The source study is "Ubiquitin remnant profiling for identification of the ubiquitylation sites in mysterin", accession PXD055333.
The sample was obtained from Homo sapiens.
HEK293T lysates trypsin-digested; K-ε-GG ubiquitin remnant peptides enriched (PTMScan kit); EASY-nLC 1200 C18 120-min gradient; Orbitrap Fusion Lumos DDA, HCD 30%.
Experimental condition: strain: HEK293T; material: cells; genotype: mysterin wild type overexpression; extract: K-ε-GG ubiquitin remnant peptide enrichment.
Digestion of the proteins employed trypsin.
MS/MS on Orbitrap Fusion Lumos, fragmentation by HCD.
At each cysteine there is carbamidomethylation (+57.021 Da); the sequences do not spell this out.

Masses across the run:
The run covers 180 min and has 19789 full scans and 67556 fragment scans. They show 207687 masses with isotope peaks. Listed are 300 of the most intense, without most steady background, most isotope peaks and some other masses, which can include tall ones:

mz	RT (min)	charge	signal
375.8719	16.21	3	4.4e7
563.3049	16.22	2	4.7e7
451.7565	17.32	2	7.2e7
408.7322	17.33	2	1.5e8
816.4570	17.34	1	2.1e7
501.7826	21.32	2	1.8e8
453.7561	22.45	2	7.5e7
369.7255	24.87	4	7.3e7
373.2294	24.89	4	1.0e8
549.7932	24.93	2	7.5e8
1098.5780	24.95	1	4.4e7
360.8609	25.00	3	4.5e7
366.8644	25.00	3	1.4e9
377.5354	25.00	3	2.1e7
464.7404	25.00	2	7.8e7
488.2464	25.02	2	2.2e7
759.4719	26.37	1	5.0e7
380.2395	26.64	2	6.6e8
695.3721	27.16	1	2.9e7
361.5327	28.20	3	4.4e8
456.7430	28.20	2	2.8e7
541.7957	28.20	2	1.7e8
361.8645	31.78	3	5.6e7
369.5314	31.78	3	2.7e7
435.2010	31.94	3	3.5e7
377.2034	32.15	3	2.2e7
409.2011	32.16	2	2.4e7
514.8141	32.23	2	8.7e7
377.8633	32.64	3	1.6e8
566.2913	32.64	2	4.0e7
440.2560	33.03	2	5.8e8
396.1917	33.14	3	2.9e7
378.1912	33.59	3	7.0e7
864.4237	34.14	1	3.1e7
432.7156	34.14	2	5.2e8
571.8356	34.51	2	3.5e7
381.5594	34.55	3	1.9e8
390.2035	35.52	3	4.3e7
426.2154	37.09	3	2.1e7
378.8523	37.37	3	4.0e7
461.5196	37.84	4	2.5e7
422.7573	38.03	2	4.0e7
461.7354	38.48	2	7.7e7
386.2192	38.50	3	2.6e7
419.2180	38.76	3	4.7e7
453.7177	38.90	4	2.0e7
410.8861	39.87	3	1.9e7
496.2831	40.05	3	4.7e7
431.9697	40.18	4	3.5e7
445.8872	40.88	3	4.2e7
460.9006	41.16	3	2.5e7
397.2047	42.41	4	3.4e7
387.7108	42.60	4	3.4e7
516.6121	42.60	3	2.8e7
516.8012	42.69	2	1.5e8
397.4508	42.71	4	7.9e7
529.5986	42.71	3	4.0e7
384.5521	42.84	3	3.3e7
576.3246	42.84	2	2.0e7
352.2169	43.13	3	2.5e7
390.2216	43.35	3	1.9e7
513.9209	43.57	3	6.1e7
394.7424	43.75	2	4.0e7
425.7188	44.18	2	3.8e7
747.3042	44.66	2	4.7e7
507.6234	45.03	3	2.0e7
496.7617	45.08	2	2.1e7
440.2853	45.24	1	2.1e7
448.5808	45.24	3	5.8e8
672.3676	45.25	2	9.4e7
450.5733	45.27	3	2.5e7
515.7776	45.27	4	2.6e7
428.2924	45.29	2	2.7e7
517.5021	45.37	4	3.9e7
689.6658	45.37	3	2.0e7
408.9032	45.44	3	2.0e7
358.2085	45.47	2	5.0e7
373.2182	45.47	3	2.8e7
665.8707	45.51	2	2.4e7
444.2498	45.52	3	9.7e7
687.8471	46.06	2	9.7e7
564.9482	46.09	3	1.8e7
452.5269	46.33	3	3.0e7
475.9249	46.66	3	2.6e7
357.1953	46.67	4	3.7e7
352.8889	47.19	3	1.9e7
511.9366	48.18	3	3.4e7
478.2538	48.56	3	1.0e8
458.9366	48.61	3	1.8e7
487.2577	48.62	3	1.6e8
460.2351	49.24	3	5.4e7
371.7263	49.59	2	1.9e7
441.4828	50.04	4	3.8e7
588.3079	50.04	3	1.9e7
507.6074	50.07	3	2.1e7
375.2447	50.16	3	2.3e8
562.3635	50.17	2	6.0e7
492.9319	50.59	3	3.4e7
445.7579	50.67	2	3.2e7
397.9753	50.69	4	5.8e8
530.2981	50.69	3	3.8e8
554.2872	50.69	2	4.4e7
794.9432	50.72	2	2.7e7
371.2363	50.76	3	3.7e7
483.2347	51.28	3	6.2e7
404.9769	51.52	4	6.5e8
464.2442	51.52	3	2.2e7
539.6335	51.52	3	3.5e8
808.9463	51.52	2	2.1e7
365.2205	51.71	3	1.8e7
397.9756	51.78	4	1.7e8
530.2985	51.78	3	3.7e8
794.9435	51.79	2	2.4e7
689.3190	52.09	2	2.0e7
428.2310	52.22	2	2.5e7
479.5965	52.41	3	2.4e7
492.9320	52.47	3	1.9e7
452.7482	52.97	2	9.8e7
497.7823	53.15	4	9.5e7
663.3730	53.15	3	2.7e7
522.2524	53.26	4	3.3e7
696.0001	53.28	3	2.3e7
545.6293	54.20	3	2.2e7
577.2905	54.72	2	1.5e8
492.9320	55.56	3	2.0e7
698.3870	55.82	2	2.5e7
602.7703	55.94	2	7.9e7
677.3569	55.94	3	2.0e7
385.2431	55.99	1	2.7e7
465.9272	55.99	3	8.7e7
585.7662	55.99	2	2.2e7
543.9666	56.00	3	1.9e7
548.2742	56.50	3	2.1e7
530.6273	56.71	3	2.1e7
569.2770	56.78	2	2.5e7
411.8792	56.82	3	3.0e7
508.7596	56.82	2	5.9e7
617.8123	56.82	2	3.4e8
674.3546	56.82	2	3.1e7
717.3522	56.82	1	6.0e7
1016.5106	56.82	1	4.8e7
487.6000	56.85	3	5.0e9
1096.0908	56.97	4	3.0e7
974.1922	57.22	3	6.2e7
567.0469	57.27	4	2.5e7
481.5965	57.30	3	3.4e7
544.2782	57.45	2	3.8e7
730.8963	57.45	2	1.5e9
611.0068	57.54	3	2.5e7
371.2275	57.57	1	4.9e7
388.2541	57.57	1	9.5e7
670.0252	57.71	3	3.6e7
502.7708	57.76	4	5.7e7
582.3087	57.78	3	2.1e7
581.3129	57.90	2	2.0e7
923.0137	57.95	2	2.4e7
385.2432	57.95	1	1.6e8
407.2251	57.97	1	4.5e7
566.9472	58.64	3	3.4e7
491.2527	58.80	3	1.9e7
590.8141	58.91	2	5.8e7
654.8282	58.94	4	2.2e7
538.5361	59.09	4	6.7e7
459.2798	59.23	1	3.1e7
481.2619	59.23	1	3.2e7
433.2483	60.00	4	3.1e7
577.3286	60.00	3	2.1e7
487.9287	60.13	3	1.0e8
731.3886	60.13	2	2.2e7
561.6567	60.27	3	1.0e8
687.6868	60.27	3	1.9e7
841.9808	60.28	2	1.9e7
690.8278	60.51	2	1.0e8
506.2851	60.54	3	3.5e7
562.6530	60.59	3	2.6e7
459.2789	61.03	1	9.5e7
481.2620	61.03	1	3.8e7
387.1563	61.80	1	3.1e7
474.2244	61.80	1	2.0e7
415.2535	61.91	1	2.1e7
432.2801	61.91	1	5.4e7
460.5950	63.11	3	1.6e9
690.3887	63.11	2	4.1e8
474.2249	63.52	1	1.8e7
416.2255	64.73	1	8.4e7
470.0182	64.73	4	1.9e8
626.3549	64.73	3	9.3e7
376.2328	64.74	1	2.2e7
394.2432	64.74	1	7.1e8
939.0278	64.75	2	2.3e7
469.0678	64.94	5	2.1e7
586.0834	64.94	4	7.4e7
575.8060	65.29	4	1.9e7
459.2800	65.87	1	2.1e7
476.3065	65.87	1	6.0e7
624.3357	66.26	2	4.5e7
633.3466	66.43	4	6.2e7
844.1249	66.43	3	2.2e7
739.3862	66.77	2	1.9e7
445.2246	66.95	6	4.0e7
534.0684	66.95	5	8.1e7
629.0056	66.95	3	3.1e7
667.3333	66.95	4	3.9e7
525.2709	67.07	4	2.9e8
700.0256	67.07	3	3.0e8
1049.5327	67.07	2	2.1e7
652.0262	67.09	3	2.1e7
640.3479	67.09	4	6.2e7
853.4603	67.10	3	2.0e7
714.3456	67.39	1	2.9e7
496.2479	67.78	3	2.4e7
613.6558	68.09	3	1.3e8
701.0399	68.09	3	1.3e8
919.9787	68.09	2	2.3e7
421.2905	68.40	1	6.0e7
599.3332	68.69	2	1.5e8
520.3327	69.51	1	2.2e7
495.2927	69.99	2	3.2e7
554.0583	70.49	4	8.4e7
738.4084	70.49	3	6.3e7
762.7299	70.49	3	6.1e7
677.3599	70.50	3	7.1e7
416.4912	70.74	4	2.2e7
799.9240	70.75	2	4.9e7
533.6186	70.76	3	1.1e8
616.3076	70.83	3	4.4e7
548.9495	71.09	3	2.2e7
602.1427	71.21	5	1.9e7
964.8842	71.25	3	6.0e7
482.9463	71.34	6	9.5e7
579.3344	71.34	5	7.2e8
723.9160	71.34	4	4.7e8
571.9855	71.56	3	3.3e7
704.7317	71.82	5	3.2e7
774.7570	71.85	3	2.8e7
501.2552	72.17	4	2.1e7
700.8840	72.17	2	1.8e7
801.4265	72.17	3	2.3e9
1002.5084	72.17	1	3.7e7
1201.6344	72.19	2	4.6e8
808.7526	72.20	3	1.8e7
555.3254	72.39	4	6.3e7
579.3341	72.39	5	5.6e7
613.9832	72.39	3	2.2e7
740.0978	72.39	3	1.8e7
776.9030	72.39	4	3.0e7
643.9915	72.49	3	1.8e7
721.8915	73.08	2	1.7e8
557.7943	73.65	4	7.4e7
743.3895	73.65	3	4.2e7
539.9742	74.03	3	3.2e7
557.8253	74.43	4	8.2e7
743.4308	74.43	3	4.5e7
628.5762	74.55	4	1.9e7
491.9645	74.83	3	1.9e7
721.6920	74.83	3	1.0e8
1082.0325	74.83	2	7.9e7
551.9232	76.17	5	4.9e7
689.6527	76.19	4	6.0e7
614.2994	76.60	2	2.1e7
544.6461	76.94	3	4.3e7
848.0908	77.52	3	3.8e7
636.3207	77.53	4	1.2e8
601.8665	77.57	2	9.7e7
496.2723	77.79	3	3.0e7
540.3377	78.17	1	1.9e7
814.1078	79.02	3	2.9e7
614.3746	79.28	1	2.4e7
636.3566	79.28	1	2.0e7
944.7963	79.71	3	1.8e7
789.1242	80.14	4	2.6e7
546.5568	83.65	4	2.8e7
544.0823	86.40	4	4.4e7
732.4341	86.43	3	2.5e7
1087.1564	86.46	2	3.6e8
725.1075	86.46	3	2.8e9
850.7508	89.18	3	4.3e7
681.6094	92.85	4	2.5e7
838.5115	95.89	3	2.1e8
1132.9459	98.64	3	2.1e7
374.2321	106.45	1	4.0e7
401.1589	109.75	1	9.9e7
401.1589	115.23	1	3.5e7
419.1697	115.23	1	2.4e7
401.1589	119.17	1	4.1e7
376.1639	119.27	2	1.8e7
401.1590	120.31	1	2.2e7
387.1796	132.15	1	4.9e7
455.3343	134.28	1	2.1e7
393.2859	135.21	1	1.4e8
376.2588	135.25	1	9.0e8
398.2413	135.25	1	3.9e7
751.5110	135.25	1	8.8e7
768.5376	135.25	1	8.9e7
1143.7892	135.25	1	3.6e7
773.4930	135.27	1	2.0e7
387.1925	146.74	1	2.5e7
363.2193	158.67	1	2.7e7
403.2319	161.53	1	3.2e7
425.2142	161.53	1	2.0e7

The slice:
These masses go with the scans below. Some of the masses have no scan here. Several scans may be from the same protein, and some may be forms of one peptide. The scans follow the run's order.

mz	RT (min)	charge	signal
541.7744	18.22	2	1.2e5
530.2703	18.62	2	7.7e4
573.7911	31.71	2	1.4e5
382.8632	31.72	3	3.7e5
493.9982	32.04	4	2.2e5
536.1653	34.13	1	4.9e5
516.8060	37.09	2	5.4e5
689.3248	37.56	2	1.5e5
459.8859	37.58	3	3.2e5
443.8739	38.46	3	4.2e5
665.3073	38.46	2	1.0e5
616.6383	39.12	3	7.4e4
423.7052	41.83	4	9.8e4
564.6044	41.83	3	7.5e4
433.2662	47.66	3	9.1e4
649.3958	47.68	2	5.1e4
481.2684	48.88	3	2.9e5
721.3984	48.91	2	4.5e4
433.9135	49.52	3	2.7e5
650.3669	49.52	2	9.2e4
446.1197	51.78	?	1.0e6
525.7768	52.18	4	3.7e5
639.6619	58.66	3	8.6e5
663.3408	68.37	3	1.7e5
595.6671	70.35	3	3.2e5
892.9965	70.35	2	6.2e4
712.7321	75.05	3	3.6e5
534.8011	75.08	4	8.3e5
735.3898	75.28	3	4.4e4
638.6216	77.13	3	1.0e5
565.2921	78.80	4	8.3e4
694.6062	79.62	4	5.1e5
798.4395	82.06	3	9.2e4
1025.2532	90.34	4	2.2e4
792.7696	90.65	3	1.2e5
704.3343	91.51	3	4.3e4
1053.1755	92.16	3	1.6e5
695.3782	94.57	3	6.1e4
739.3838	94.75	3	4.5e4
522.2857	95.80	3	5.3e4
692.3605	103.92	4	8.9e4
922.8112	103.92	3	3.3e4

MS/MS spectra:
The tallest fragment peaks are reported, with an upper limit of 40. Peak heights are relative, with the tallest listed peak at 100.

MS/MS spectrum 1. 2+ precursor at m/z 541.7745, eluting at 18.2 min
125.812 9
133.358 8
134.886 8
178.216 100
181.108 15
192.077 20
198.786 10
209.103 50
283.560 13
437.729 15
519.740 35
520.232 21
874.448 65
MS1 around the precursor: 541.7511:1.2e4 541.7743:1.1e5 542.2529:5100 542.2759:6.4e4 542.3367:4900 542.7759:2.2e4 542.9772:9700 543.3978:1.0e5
Best match: AHPK[+114.0429]VCEK
Confidence: tentative, 45%
Alternatives: AHPKVCEK[+114.0429] - doubtful, 15%
Protein: Signal transducing adapter molecule 2 (STAM2, O75886), if the peptide is right
Ion assignments under the best match:
125.812 9 ?
133.358 8 ?
134.886 8 ?
178.216 100 ?
181.108 15 a2
192.077 20 ?
198.786 10 ?
209.103 50 b2
283.560 13 ?
437.729 15 y6++
519.740 35 ?
520.232 21 ?
874.448 65 y6

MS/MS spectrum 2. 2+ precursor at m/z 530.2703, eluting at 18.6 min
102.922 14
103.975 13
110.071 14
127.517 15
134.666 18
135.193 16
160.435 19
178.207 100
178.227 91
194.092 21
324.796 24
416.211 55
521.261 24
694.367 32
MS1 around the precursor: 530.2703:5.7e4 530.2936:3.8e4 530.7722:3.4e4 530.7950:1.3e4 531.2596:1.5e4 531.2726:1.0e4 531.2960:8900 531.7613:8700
Best match: ETGKLDGPDK
Confidence: tentative, 45%
Alternatives: none found
Protein: NAD-dependent protein deacetylase sirtuin-3, mitochondrial (SIRT3, Q9NTG7), if the peptide is right
Ion assignments:
102.922 14 ?
103.975 13 ?
110.071 14 ?
127.517 15 ?
134.666 18 ?
135.193 16 ?
160.435 19 ?
178.207 100 ?
178.227 91 ?
194.092 21 ?
324.796 24 ?
416.211 55 b4
521.261 24 prec-H2O++
694.367 32 ?

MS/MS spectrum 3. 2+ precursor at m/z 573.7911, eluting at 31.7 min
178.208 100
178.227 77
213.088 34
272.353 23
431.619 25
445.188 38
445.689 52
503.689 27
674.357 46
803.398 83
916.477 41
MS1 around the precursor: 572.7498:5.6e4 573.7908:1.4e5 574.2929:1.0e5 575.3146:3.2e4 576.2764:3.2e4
Best match: ETIEQEK[+114.0429]R
Confidence: fairly confident, 90%
Alternatives: none found
Protein: Thymosin beta-10 (TMSB10, P63313)
Ion assignments:
178.208 100 ?
178.227 77 ?
213.088 34 b2-H2O
272.353 23 ?
431.619 25 ?
445.188 38 ?
445.689 52 ?
503.689 27 ?
674.357 46 y4
803.398 83 y5
916.477 41 y6

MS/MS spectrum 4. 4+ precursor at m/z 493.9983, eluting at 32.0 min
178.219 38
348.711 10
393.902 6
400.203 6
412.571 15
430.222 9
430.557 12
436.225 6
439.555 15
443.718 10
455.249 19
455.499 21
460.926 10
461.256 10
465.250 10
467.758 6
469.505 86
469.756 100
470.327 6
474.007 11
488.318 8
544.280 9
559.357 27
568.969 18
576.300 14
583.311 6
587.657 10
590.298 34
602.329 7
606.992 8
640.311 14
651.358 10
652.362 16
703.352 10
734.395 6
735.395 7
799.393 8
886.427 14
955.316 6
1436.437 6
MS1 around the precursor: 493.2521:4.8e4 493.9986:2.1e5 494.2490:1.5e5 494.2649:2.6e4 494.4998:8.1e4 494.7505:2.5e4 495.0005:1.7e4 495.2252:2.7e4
Best match: QGSLPQTSSAPK[+114.0429]QETSGR
Confidence: tentative, 60%
Alternatives: none found
Protein: Zinc finger protein 777 (ZNF777, Q9ULD5), if the peptide is right
Ion assignments:
178.219 38 ?
348.711 10 ?
393.902 6 ?
400.203 6 ?
412.571 15 ?
430.222 9 ?
430.557 12 ?
436.225 6 ?
439.555 15 ?
443.718 10 ?
455.249 19 ?
455.499 21 ?
460.926 10 ?
461.256 10 ?
465.250 10 b5-H2O
467.758 6 ?
469.505 86 ?
469.756 100 ?
470.327 6 ?
474.007 11 ?
488.318 8 ?
544.280 9 y9++
559.357 27 ?
568.969 18 ?
576.300 14 ?
583.311 6 ?
587.657 10 ?
590.298 34 ?
602.329 7 ?
606.992 8 ?
640.311 14 b12-NH3++
651.358 10 ?
652.362 16 ?
703.352 10 ?
734.395 6 ?
735.395 7 ?
799.393 8 b8
886.427 14 b9
955.316 6 ?
1436.437 6 ?

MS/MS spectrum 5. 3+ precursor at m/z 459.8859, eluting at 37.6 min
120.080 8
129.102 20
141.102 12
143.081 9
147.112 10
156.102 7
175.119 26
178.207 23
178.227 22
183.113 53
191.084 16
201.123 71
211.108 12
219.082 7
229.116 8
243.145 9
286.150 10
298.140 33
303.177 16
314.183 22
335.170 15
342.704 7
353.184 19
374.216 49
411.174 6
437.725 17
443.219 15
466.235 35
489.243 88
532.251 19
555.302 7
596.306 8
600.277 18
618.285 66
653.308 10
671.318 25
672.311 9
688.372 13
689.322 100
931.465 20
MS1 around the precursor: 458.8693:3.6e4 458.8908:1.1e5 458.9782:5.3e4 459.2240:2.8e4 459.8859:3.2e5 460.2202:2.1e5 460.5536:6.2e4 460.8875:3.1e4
Best match: EVSMK[+114.0429]AEDAQR
Confidence: confident, 99%
Alternatives: none found
Protein: Protein XRP2 (RP2, O75695)
Ion assignments:
120.080 8 ?
129.102 20 ?
141.102 12 ?
143.081 9 ?
147.112 10 ?
156.102 7 ?
175.119 26 y1
178.207 23 ?
178.227 22 ?
183.113 53 ?
191.084 16 internal-SM-CO
201.123 71 a2
211.108 12 b2-H2O
219.082 7 internal-SM
229.116 8 b2
243.145 9 ?
286.150 10 y2-NH3
298.140 33 b3-H2O
303.177 16 y2
314.183 22 internal-K[+114.0429]A
335.170 15 ?
342.704 7 ?
353.184 19 ?
374.216 49 y3
411.174 6 ?
437.725 17 ?
443.219 15 ?
466.235 35 y7++
489.243 88 y4
532.251 19 internal-SMK[+114.0429]A
555.302 7 ?
596.306 8 ?
600.277 18 y5-H2O
618.285 66 y5
653.308 10 ?
671.318 25 b5-H2O
672.311 9 b5-NH3
688.372 13 ?
689.322 100 b5
931.465 20 y7

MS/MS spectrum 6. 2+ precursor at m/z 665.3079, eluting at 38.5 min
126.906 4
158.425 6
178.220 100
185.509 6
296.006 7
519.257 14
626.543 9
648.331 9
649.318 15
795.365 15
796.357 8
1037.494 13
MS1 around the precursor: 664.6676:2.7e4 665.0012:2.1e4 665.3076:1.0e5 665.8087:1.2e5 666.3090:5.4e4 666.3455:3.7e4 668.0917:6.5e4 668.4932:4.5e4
Best match: YEK[+114.0429]EFSQER
Confidence: fairly confident, 90%
Alternatives: none found
Protein: Palmitoyltransferase ZDHHC20 (ZDHHC20, Q5W0Z9)
Ion assignments:
126.906 4 ?
158.425 6 ?
178.220 100 ?
185.509 6 ?
296.006 7 ?
519.257 14 y4
626.543 9 ?
648.331 9 ?
649.318 15 ?
795.365 15 y6
796.357 8 ?
1037.494 13 y7

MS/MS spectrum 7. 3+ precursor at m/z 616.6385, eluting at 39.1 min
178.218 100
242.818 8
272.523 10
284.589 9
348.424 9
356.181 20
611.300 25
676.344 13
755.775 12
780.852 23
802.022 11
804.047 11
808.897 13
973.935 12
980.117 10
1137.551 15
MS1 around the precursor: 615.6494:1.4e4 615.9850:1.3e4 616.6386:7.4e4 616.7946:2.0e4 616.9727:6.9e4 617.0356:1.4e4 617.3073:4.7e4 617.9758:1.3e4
Best match: RGERPDYK[+114.0429]GEEELR
Confidence: tentative, 60%
Alternatives: none found
Protein: Serine/arginine repetitive matrix protein 2 (SRRM2, Q9UQ35), if the peptide is right
Ion assignments:
178.218 100 ?
242.818 8 ?
272.523 10 ?
284.589 9 ?
348.424 9 ?
356.181 20 b6++
611.300 25 ?
676.344 13 ?
755.775 12 ?
780.852 23 b12++
802.022 11 ?
804.047 11 ?
808.897 13 y12-H2O++
973.935 12 ?
980.117 10 ?
1137.551 15 y8

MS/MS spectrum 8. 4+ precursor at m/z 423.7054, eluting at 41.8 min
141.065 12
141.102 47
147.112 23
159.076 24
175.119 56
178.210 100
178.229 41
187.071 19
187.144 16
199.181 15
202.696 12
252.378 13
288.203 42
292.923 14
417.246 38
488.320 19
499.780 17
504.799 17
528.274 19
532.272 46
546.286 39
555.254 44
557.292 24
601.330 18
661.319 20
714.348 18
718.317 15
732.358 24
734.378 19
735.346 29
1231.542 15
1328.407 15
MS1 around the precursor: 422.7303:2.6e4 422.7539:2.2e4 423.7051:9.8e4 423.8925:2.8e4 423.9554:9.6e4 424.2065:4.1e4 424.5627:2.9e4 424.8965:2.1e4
Best match: GERPDYK[+114.0429]GEEELR
Confidence: confident, 99%
Alternatives: none found
Protein: Serine/arginine repetitive matrix protein 2 (SRRM2, Q9UQ35)
Ion assignments:
141.065 12 ?
141.102 47 ?
147.112 23 ?
159.076 24 a2
175.119 56 y1
178.210 100 ?
178.229 41 ?
187.071 19 b2
187.144 16 ?
199.181 15 ?
202.696 12 ?
252.378 13 ?
288.203 42 y2
292.923 14 ?
417.246 38 y3
488.320 19 ?
499.780 17 ?
504.799 17 ?
528.274 19 y4-H2O
532.272 46 ?
546.286 39 y4
555.254 44 b5
557.292 24 ?
601.330 18 ?
661.319 20 ?
714.348 18 y6-H2O
718.317 15 b6
732.358 24 y6
734.378 19 ?
735.346 29 ?
1231.542 15 ?
1328.407 15 ?

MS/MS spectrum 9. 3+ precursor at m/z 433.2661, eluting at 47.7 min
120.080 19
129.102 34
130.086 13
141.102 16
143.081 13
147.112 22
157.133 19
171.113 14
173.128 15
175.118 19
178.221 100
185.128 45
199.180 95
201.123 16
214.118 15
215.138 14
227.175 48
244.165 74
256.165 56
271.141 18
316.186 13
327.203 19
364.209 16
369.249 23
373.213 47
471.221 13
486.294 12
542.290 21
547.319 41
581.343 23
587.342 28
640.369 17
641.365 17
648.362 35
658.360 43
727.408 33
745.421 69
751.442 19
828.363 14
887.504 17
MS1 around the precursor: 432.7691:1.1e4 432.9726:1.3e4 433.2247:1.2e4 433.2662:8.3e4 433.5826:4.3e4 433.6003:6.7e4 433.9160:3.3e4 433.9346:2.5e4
Best match: ILLAAAPTSK[+114.0429]AK
Confidence: confident, 99%
Alternatives: none found
Protein: Striatin-interacting protein 1 (STRIP1, Q5VSL9) (or a close relative)
Ion assignments:
120.080 19 ?
129.102 34 y1-H2O
130.086 13 y1-NH3
141.102 16 ?
143.081 13 ?
147.112 22 y1
157.133 19 ?
171.113 14 ?
173.128 15 ?
175.118 19 ?
178.221 100 ?
185.128 45 ?
199.180 95 a2
201.123 16 y2-NH3
214.118 15 internal-AAA
215.138 14 ?
227.175 48 b2
244.165 74 ?
256.165 56 internal-LAA
271.141 18 ?
316.186 13 ?
327.203 19 internal-LAAA
364.209 16 y6-H2O++
369.249 23 internal-LLAA
373.213 47 y6++
471.221 13 ?
486.294 12 ?
542.290 21 ?
547.319 41 y4
581.343 23 ?
587.342 28 ?
640.369 17 ?
641.365 17 ?
648.362 35 y5
658.360 43 ?
727.408 33 y6-H2O
745.421 69 y6
751.442 19 ?
828.363 14 ?
887.504 17 y8

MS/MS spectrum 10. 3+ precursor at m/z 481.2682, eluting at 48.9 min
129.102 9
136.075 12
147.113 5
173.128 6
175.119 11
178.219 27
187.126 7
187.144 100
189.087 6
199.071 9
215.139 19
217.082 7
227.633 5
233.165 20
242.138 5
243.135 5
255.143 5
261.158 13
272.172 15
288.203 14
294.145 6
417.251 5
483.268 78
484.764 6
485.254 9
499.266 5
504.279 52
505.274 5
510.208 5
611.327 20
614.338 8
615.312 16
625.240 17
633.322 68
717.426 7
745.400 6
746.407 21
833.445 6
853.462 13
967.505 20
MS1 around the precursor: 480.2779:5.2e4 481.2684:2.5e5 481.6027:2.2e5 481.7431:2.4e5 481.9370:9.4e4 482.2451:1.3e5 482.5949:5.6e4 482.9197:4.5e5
Best match: TIFLNK[+114.0429]QPNPR
Confidence: confident, 99%
Alternatives: none found
Protein: SUMO-activating enzyme subunit 2 (UBA2, Q9UBT2)
Ion assignments:
129.102 9 ?
136.075 12 ?
147.113 5 ?
173.128 6 ?
175.119 11 y1
178.219 27 ?
187.126 7 ?
187.144 100 a2
189.087 6 ?
199.071 9 ?
215.139 19 b2
217.082 7 ?
227.633 5 ?
233.165 20 internal-IF-CO
242.138 5 y4++
243.135 5 ?
255.143 5 y2-NH3
261.158 13 internal-IF
272.172 15 y2
288.203 14 ?
294.145 6 ?
417.251 5 ?
483.268 78 y4
484.764 6 ?
485.254 9 ?
499.266 5 ?
504.279 52 ?
505.274 5 ?
510.208 5 ?
611.327 20 y5
614.338 8 y9++
615.312 16 ?
625.240 17 ?
633.322 68 ?
717.426 7 ?
745.400 6 ?
746.407 21 ?
833.445 6 ?
853.462 13 y6
967.505 20 y7

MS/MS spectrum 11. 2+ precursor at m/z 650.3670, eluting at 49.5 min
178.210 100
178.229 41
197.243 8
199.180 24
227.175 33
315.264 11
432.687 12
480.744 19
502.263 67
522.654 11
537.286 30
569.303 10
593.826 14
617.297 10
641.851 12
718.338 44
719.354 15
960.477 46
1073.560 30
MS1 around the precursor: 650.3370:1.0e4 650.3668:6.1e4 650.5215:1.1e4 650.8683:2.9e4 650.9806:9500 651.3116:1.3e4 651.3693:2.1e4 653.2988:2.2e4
Best match: LLLK[+114.0429]TDPTER
Confidence: confident, 99%
Alternatives: none found
Protein: MAP kinase-activated protein kinase 3 (MAPKAPK3, Q16644)
Ion assignments:
178.210 100 ?
178.229 41 ?
197.243 8 ?
199.180 24 a2
227.175 33 b2
315.264 11 ?
432.687 12 ?
480.744 19 y7++
502.263 67 y4
522.654 11 ?
537.286 30 y8++
569.303 10 ?
593.826 14 y9++
617.297 10 ?
641.851 12 prec-NH3++
718.338 44 y6
719.354 15 ?
960.477 46 y7
1073.560 30 y8

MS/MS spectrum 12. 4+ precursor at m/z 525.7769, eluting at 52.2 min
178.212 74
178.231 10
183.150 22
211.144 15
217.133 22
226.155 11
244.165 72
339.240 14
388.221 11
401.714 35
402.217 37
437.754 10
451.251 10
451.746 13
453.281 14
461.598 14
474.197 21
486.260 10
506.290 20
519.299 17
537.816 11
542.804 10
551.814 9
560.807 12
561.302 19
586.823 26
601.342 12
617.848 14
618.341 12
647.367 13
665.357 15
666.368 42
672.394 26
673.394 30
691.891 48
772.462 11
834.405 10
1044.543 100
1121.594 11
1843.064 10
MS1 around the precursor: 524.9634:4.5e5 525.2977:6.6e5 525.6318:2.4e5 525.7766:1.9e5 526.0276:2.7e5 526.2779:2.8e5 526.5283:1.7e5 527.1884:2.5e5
Best match: SGSNQPFPIKPLSESK[+114.0429]NR
Confidence: fairly confident, 90%
Alternatives: none found
Protein: Palmitoyltransferase ZDHHC20 (ZDHHC20, Q5W0Z9)
Ion assignments:
178.212 74 ?
178.231 10 ?
183.150 22 ?
211.144 15 ?
217.133 22 ?
226.155 11 ?
244.165 72 ?
339.240 14 internal-PIK
388.221 11 ?
401.714 35 ?
402.217 37 ?
437.754 10 ?
451.251 10 ?
451.746 13 ?
453.281 14 ?
461.598 14 y11+++
474.197 21 b5
486.260 10 ?
506.290 20 ?
519.299 17 ?
537.816 11 ?
542.804 10 ?
551.814 9 ?
560.807 12 ?
561.302 19 ?
586.823 26 y9++
601.342 12 ?
617.848 14 ?
618.341 12 y4
647.367 13 ?
665.357 15 ?
666.368 42 ?
672.394 26 ?
673.394 30 ?
691.891 48 y11++
772.462 11 ?
834.405 10 y6
1044.543 100 y8
1121.594 11 ?
1843.064 10 ?

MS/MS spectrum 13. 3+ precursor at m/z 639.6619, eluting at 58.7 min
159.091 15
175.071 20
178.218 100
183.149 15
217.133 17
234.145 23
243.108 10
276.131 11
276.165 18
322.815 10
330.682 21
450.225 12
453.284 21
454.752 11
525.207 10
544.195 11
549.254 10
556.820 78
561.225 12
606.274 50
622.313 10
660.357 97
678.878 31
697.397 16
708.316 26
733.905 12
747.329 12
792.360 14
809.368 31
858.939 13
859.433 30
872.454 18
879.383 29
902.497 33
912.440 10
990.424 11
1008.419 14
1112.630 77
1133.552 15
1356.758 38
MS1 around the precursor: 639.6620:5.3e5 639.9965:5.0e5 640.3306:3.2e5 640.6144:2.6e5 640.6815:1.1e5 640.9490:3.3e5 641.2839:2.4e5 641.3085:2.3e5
Best match: SSGSNQPFPIK[+114.0429]PLSESK
Confidence: fairly confident, 90%
Alternatives: none found
Protein: Palmitoyltransferase ZDHHC20 (ZDHHC20, Q5W0Z9)
Ion assignments:
159.091 15 ?
175.071 20 b2
178.218 100 ?
183.149 15 ?
217.133 17 ?
234.145 23 y2
243.108 10 internal-NQ
276.131 11 ?
276.165 18 ?
322.815 10 ?
330.682 21 y6++
450.225 12 y4
453.284 21 internal-PIK[+114.0429]
454.752 11 ?
525.207 10 ?
544.195 11 b6-NH3
549.254 10 ?
556.820 78 y9++
561.225 12 b6
606.274 50 ?
622.313 10 ?
660.357 97 y6
678.878 31 y11++
697.397 16 ?
708.316 26 ?
733.905 12 y12-H2O++
747.329 12 ?
792.360 14 ?
809.368 31 ?
858.939 13 ?
859.433 30 ?
872.454 18 ?
879.383 29 ?
902.497 33 y7
912.440 10 ?
990.424 11 ?
1008.419 14 ?
1112.630 77 y9
1133.552 15 ?
1356.758 38 y11

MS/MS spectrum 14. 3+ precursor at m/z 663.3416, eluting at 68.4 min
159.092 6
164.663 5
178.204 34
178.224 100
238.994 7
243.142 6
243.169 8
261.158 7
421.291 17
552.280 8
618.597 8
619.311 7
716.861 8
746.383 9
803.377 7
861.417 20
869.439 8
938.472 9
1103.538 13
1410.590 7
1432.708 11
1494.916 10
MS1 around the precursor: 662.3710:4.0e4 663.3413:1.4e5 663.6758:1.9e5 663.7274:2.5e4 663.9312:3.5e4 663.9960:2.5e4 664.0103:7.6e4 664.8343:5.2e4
Best match: LSQNISELK[+114.0429]DGELWNK
Confidence: fairly confident, 90%
Alternatives: none found
Protein: Mitotic checkpoint serine/threonine-protein kinase BUB1 beta (BUB1B, O60566)
Ion assignments:
159.092 6 immonium W
164.663 5 ?
178.204 34 ?
178.224 100 ?
238.994 7 ?
243.142 6 ?
243.169 8 ?
261.158 7 y2
421.291 17 ?
552.280 8 y8++
618.597 8 ?
619.311 7 ?
716.861 8 y11++
746.383 9 y6
803.377 7 ?
861.417 20 y7
869.439 8 ?
938.472 9 ?
1103.538 13 y8
1410.590 7 ?
1432.708 11 y11
1494.916 10 ?

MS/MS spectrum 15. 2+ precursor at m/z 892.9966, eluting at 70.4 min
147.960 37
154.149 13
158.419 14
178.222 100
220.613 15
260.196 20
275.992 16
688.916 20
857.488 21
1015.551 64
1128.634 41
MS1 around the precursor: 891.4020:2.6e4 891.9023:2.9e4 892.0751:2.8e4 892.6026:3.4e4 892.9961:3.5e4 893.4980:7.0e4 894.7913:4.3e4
Best match: SVLDK[+114.0429]LSANQQNILK
Confidence: fairly confident, 90%
Alternatives: none found
Protein: Transmembrane protein 33 (TMEM33, P57088)
Ion assignments:
147.960 37 ?
154.149 13 ?
158.419 14 ?
178.222 100 ?
220.613 15 ?
260.196 20 y2
275.992 16 ?
688.916 20 ?
857.488 21 b7
1015.551 64 y9
1128.634 41 y10

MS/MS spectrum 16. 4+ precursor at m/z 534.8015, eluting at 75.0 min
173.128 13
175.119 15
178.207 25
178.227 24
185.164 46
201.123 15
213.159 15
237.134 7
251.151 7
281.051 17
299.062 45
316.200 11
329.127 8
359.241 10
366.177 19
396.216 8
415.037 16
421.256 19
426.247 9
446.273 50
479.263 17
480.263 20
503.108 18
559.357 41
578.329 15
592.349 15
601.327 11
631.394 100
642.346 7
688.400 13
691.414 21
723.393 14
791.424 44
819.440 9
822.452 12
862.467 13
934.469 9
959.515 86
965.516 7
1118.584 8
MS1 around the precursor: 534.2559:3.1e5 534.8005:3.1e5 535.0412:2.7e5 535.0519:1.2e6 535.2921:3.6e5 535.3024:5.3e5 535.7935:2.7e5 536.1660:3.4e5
Best match: IVVEHIIMK[+114.0429]PACPLFVR
Confidence: confident, 99%
Alternatives: none found
Protein: Transmembrane protein 33 (TMEM33, P57088)
Ion assignments:
173.128 13 ?
175.119 15 y1
178.207 25 ?
178.227 24 ?
185.164 46 a2
201.123 15 ?
213.159 15 b2
237.134 7 ?
251.151 7 internal-HI
281.051 17 ?
299.062 45 ?
316.200 11 y5++
329.127 8 internal-PAC
359.241 10 ?
366.177 19 internal-VEH
396.216 8 y6++
415.037 16 ?
421.256 19 y3
426.247 9 ?
446.273 50 ?
479.263 17 internal-VEHI
480.263 20 y8++
503.108 18 ?
559.357 41 ?
578.329 15 b5
592.349 15 ?
601.327 11 y9++
631.394 100 y5
642.346 7 ?
688.400 13 ?
691.414 21 b6
723.393 14 y11++
791.424 44 y6
819.440 9 ?
822.452 12 ?
862.467 13 y7
934.469 9 ?
959.515 86 y8
965.516 7 ?
1118.584 8 ?

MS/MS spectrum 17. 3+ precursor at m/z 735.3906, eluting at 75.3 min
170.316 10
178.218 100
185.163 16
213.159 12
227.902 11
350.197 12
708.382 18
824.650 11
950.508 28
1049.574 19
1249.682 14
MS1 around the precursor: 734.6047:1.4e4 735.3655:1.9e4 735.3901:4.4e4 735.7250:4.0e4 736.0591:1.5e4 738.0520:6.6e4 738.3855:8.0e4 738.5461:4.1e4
Best match: LVEDNPSSLSLVEIYK[+114.0429]QR
Confidence: fairly confident, 90%
Alternatives: none found
Protein: Transformation/transcription domain-associated protein (TRRAP, Q9Y4A5)
Ion assignments:
170.316 10 ?
178.218 100 ?
185.163 16 a2
213.159 12 b2
227.902 11 ?
350.197 12 ?
708.382 18 y4
824.650 11 ?
950.508 28 y6
1049.574 19 y7
1249.682 14 y9

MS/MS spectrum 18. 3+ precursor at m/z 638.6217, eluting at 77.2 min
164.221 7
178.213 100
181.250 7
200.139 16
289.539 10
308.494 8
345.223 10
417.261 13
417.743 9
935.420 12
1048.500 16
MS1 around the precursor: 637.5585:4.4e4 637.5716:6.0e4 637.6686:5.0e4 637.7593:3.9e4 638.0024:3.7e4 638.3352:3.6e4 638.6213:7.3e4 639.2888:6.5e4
Best match: GMGLSMGTMICGWDK[+114.0429]R
Confidence: tentative, 60%
Alternatives: none found
Protein: Proteasome subunit beta type-5 (PSMB5, P28074), if the peptide is right
Ion assignments:
164.221 7 ?
178.213 100 ?
181.250 7 ?
200.139 16 ?
289.539 10 ?
308.494 8 ?
345.223 10 ?
417.261 13 y2
417.743 9 ?
935.420 12 y6
1048.500 16 y7

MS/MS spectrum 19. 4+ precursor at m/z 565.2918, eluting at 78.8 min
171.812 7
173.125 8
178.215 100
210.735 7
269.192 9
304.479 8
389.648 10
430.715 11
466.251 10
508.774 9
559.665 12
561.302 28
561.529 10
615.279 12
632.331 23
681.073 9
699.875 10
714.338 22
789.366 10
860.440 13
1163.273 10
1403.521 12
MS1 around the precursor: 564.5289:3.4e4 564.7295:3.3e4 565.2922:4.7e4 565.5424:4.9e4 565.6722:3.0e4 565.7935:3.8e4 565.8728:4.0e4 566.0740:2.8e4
Best match: DRDDIVK[+114.0429]TVIEPMASEGLR
Confidence: fairly confident, 90%
Alternatives: none found
Protein: Plasma membrane calcium-transporting ATPase 1 (ATP2B1, P20020)
Ion assignments:
171.812 7 ?
173.125 8 ?
178.215 100 ?
210.735 7 ?
269.192 9 ?
304.479 8 ?
389.648 10 ?
430.715 11 y8++
466.251 10 ?
508.774 9 ?
559.665 12 ?
561.302 28 y5
561.529 10 ?
615.279 12 b5
632.331 23 y6
681.073 9 ?
699.875 10 b11++
714.338 22 b6
789.366 10 ?
860.440 13 y8
1163.273 10 ?
1403.521 12 ?

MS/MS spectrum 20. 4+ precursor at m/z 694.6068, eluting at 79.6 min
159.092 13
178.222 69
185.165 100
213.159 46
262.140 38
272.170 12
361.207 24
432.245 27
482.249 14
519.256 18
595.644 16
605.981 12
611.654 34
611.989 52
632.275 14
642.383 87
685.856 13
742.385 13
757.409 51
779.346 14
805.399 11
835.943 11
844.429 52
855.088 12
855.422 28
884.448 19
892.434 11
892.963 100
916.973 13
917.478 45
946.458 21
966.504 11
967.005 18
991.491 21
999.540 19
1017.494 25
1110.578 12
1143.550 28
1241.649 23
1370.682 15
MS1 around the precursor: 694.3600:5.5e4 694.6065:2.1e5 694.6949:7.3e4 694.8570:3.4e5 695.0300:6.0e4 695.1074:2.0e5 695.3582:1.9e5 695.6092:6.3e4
Best match: no reliable match

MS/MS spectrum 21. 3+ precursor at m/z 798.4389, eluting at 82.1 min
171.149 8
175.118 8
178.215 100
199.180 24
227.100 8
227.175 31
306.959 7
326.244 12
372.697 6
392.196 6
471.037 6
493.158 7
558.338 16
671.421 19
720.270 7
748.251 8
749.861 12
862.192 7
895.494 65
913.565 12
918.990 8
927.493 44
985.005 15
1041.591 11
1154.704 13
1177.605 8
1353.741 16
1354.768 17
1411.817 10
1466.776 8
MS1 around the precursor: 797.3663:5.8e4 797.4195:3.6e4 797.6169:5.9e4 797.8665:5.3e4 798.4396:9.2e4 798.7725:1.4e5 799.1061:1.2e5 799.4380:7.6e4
Best match: LLVVDPETDEQLQK[+114.0429]LGVQVR
Confidence: confident, 99%
Alternatives: none found
Protein: Na(+)/H(+) exchange regulatory cofactor NHE-RF1 (NHERF1, O14745)
Ion assignments:
171.149 8 ?
175.118 8 y1
178.215 100 ?
199.180 24 a2
227.100 8 ?
227.175 31 b2
306.959 7 ?
326.244 12 b3
372.697 6 ?
392.196 6 ?
471.037 6 ?
493.158 7 ?
558.338 16 y5
671.421 19 y6
720.270 7 ?
748.251 8 ?
749.861 12 ?
862.192 7 ?
895.494 65 ?
913.565 12 y7
918.990 8 y15-NH3++
927.493 44 y15++
985.005 15 y16++
1041.591 11 ?
1154.704 13 y9
1177.605 8 ?
1353.741 16 ?
1354.768 17 ?
1411.817 10 y11
1466.776 8 ?

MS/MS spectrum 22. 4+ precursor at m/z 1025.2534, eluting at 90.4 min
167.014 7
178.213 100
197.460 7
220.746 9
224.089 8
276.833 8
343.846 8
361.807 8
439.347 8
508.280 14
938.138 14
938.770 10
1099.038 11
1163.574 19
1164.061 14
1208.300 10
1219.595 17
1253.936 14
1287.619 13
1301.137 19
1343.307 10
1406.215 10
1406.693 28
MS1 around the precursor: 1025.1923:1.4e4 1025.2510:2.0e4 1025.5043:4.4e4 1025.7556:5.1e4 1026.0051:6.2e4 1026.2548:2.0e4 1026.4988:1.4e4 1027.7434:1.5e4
Best match: VLQN[+0.9840]GGDKLETMPLYLEDDIRPDIK[+114.0429]DDIYDPTYK
Confidence: tentative, 55%
Alternatives: none found
Protein: Stearoyl-CoA desaturase (SCD, O00767), if the peptide is right
Ion assignments:
167.014 7 ?
178.213 100 ?
197.460 7 ?
220.746 9 ?
224.089 8 ?
276.833 8 ?
343.846 8 ?
361.807 8 ?
439.347 8 ?
508.280 14 y4
938.138 14 ?
938.770 10 ?
1099.038 11 ?
1163.574 19 ?
1164.061 14 ?
1208.300 10 ?
1219.595 17 y19++
1253.936 14 ?
1287.619 13 b12
1301.137 19 y20++
1343.307 10 ?
1406.215 10 y22++
1406.693 28 ?

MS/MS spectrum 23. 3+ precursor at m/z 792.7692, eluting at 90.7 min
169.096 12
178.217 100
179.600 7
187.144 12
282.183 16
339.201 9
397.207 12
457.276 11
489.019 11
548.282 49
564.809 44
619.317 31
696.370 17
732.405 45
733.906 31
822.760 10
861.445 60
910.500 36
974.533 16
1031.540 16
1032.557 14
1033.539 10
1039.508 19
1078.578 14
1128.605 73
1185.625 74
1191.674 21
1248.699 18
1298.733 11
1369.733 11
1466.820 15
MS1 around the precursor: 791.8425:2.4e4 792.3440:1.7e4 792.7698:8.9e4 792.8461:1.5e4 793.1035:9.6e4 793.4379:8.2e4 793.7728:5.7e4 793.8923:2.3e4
Best match: TLK[+114.0429]APDGLPALGPGLELAPFER
Confidence: confident, 99%
Alternatives: none found
Protein: Glycoprotein endo-alpha-1,2-mannosidase-like protein (MANEAL, Q5VSG8)
Ion assignments:
169.096 12 internal-AP
178.217 100 ?
179.600 7 ?
187.144 12 a2
282.183 16 internal-LPA
339.201 9 internal-GLPA
397.207 12 internal-PGLE
457.276 11 b3
489.019 11 ?
548.282 49 y4
564.809 44 y10++
619.317 31 y5
696.370 17 ?
732.405 45 y6
733.906 31 y14++
822.760 10 ?
861.445 60 y7
910.500 36 b8
974.533 16 y8
1031.540 16 y9
1032.557 14 ?
1033.539 10 ?
1039.508 19 ?
1078.578 14 b10
1128.605 73 y10
1185.625 74 y11
1191.674 21 b11
1248.699 18 b12
1298.733 11 ?
1369.733 11 y13
1466.820 15 y14

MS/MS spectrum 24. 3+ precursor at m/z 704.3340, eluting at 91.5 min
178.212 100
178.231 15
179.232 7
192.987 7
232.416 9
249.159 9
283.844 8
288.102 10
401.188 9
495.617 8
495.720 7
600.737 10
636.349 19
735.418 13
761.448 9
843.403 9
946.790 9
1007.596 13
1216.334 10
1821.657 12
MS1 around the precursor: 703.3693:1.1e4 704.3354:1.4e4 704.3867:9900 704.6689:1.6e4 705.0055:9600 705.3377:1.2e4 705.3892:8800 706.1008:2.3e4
Best match: no confident match

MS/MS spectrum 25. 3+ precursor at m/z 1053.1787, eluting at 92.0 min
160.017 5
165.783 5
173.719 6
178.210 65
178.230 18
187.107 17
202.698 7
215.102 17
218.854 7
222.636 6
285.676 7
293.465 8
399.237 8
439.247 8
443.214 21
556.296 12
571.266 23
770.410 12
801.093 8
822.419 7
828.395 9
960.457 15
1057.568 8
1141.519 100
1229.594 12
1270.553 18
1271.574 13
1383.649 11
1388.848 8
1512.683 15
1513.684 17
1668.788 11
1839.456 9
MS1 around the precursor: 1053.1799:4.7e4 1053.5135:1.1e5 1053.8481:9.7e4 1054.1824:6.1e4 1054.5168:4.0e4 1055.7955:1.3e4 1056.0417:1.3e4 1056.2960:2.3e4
Best match: DVLDIEQFSTVK[+114.0429]GVELEPTDQDFYQK
Confidence: fairly confident, 90%
Alternatives: none found
Protein: G protein-coupled receptor kinase 6 (GRK6, P43250)
Ion assignments:
160.017 5 ?
165.783 5 ?
173.719 6 ?
178.210 65 ?
178.230 18 ?
187.107 17 a2
202.698 7 ?
215.102 17 b2
218.854 7 ?
222.636 6 ?
285.676 7 ?
293.465 8 ?
399.237 8 internal-VK[+114.0429]G
439.247 8 ?
443.214 21 b4
556.296 12 b5
571.266 23 y9++
770.410 12 ?
801.093 8 ?
822.419 7 ?
828.395 9 y6
960.457 15 b8
1057.568 8 ?
1141.519 100 y9
1229.594 12 b21++
1270.553 18 y10
1271.574 13 ?
1383.649 11 y11
1388.848 8 ?
1512.683 15 y12
1513.684 17 y12 13C
1668.788 11 y14
1839.456 9 ?

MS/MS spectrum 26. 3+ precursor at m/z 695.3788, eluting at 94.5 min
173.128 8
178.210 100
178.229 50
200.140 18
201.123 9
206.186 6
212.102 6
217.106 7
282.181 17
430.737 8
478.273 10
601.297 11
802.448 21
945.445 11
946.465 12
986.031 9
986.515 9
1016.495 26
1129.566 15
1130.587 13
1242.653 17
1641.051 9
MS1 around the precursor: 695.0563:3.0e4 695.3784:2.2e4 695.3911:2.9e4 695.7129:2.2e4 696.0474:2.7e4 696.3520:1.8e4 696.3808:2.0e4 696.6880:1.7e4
Best match: ISVAAASK[+114.0429]LLANMVYQYK
Confidence: fairly confident, 90%
Alternatives: none found
Protein: Proteasome subunit beta type-5 (PSMB5, P28074)
Ion assignments:
173.128 8 a2
178.210 100 ?
178.229 50 ?
200.140 18 ?
201.123 9 b2
206.186 6 ?
212.102 6 ?
217.106 7 ?
282.181 17 b3-H2O
430.737 8 ?
478.273 10 ?
601.297 11 y4
802.448 21 ?
945.445 11 y7
946.465 12 ?
986.031 9 y17++
986.515 9 ?
1016.495 26 y8
1129.566 15 y9
1130.587 13 ?
1242.653 17 y10
1641.051 9 ?

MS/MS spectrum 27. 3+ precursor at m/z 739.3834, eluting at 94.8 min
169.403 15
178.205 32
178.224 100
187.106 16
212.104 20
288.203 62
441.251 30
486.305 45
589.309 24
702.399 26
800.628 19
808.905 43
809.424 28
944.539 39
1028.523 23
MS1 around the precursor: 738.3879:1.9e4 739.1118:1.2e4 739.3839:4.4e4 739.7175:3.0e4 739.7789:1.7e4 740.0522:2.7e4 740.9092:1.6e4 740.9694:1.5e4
Best match: EPFLLSGGDDGALK[+114.0429]IWDLR
Confidence: fairly confident, 90%
Alternatives: none found
Protein: Glutamate-rich WD repeat-containing protein 1 (GRWD1, Q9BQ67)
Ion assignments:
169.403 15 ?
178.205 32 ?
178.224 100 ?
187.106 16 ?
212.104 20 ?
288.203 62 y2
441.251 30 ?
486.305 45 ?
589.309 24 y4
702.399 26 y5
800.628 19 ?
808.905 43 y14++
809.424 28 ?
944.539 39 y6
1028.523 23 ?

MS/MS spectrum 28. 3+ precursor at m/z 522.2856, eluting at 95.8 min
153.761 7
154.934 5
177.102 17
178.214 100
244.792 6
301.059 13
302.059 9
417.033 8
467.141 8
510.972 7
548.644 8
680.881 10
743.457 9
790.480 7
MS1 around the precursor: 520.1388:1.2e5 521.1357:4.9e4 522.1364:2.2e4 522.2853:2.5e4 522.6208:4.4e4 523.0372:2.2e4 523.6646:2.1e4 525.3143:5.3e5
Best match: GFFFSHVGWLLVR
Confidence: tentative, 60%
Alternatives: none found
Protein: Stearoyl-CoA desaturase (SCD, O00767), if the peptide is right
Ion assignments:
153.761 7 ?
154.934 5 ?
177.102 17 a2
178.214 100 ?
244.792 6 ?
301.059 13 ?
302.059 9 ?
417.033 8 ?
467.141 8 ?
510.972 7 ?
548.644 8 ?
680.881 10 y11++
743.457 9 y6
790.480 7 ?

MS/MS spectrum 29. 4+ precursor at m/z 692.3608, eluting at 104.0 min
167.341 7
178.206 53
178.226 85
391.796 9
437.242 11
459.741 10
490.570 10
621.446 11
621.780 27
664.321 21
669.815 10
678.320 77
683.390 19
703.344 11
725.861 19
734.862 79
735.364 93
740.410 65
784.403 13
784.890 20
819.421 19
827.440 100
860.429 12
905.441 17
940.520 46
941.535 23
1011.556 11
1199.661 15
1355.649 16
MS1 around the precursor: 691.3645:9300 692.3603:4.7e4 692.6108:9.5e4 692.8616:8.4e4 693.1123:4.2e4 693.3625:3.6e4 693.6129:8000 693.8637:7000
Best match: ELHWHPQCPGLLVSTALSGFTIFR
Confidence: fairly confident, 90%
Alternatives: none found
Protein: Glutamate-rich WD repeat-containing protein 1 (GRWD1, Q9BQ67)
Ion assignments:
167.341 7 ?
178.206 53 ?
178.226 85 ?
391.796 9 ?
437.242 11 ?
459.741 10 ?
490.570 10 ?
621.446 11 ?
621.780 27 b10++
664.321 21 ?
669.815 10 b11-NH3++
678.320 77 b11++
683.390 19 y5
703.344 11 b5
725.861 19 b12-H2O++
734.862 79 b12++
735.364 93 b12++ 13C
740.410 65 y6
784.403 13 b13++
784.890 20 ?
819.421 19 ?
827.440 100 y7
860.429 12 ?
905.441 17 b16-NH3++
940.520 46 y8
941.535 23 ?
1011.556 11 y9
1199.661 15 y11
1355.649 16 b11

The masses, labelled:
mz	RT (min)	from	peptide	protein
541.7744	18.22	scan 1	AHPK[+114.0429]VCEK (only a guess)	STAM2, if the peptide is right
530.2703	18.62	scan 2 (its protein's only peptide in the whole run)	ETGKLDGPDK (only a guess)	SIRT3, if the peptide is right (rests on one peptide)
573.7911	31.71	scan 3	ETIEQEK[+114.0429]R	TMSB10
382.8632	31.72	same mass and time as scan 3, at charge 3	ETIEQEK[+114.0429]R	TMSB10
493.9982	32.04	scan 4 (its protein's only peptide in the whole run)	QGSLPQTSSAPK[+114.0429]QETSGR (uncertain)	ZNF777, if the peptide is right (rests on one peptide)
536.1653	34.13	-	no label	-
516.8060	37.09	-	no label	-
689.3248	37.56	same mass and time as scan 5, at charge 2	EVSMK[+114.0429]AEDAQR	RP2
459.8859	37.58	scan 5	EVSMK[+114.0429]AEDAQR	RP2
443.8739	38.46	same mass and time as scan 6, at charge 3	YEK[+114.0429]EFSQER	ZDHHC20
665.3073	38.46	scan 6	YEK[+114.0429]EFSQER	ZDHHC20
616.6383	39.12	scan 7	RGERPDYK[+114.0429]GEEELR (uncertain)	SRRM2, if the peptide is right
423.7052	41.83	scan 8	GERPDYK[+114.0429]GEEELR	SRRM2
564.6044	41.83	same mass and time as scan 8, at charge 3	GERPDYK[+114.0429]GEEELR	SRRM2
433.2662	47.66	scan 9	ILLAAAPTSK[+114.0429]AK	STRIP1 (or a close relative)
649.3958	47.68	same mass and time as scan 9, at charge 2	ILLAAAPTSK[+114.0429]AK	STRIP1 (or a close relative)
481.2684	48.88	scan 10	TIFLNK[+114.0429]QPNPR	UBA2
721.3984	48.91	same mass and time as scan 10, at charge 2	TIFLNK[+114.0429]QPNPR	UBA2
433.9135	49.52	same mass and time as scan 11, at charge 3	LLLK[+114.0429]TDPTER	MAPKAPK3
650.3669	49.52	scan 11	LLLK[+114.0429]TDPTER	MAPKAPK3
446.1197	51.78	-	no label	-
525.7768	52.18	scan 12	SGSNQPFPIKPLSESK[+114.0429]NR	ZDHHC20
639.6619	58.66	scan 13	SSGSNQPFPIK[+114.0429]PLSESK	ZDHHC20
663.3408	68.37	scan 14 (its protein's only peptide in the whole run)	LSQNISELK[+114.0429]DGELWNK	BUB1B (rests on one peptide)
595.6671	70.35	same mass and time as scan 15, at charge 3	SVLDK[+114.0429]LSANQQNILK	TMEM33
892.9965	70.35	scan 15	SVLDK[+114.0429]LSANQQNILK	TMEM33
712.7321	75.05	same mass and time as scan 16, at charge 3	IVVEHIIMK[+114.0429]PACPLFVR	TMEM33
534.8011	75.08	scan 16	IVVEHIIMK[+114.0429]PACPLFVR	TMEM33
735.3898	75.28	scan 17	LVEDNPSSLSLVEIYK[+114.0429]QR	TRRAP
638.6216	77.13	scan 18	GMGLSMGTMICGWDK[+114.0429]R (uncertain)	PSMB5, if the peptide is right
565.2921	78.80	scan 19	DRDDIVK[+114.0429]TVIEPMASEGLR	ATP2B1
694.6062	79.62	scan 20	no label	-
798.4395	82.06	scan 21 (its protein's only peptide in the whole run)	LLVVDPETDEQLQK[+114.0429]LGVQVR	NHERF1 (rests on one peptide)
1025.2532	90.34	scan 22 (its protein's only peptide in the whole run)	VLQN[+0.9840]GGDKLETMPLYLEDDIRPDIK[+114.0429]DDIYDPTYK (uncertain)	SCD, if the peptide is right (rests on one peptide)
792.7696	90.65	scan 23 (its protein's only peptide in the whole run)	TLK[+114.0429]APDGLPALGPGLELAPFER	MANEAL (rests on one peptide)
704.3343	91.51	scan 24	no label	-
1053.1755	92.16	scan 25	DVLDIEQFSTVK[+114.0429]GVELEPTDQDFYQK	GRK6
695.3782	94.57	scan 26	ISVAAASK[+114.0429]LLANMVYQYK	PSMB5
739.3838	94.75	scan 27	EPFLLSGGDDGALK[+114.0429]IWDLR	GRWD1
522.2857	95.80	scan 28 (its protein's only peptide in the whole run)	GFFFSHVGWLLVR (uncertain)	SCD, if the peptide is right (rests on one peptide)
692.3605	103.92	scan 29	ELHWHPQCPGLLVSTALSGFTIFR	GRWD1
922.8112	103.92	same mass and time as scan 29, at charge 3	ELHWHPQCPGLLVSTALSGFTIFR	GRWD1

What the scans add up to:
- Scans 6, 12 and 13: 3 peptides of Palmitoyltransferase ZDHHC20 (ZDHHC20, Q5W0Z9). These scans cover residues 94-102 and 315-333 of its 365 residues.
- Scans 15 and 16: 2 peptides of Transmembrane protein 33 (TMEM33, P57088). These scans cover residues 144-158 and 213-229 of its 247 residues.
- Scans 27 and 29: 2 peptides of Glutamate-rich WD repeat-containing protein 1 (GRWD1, Q9BQ67). These scans cover residues 320-338 and 419-442 of its 446 residues.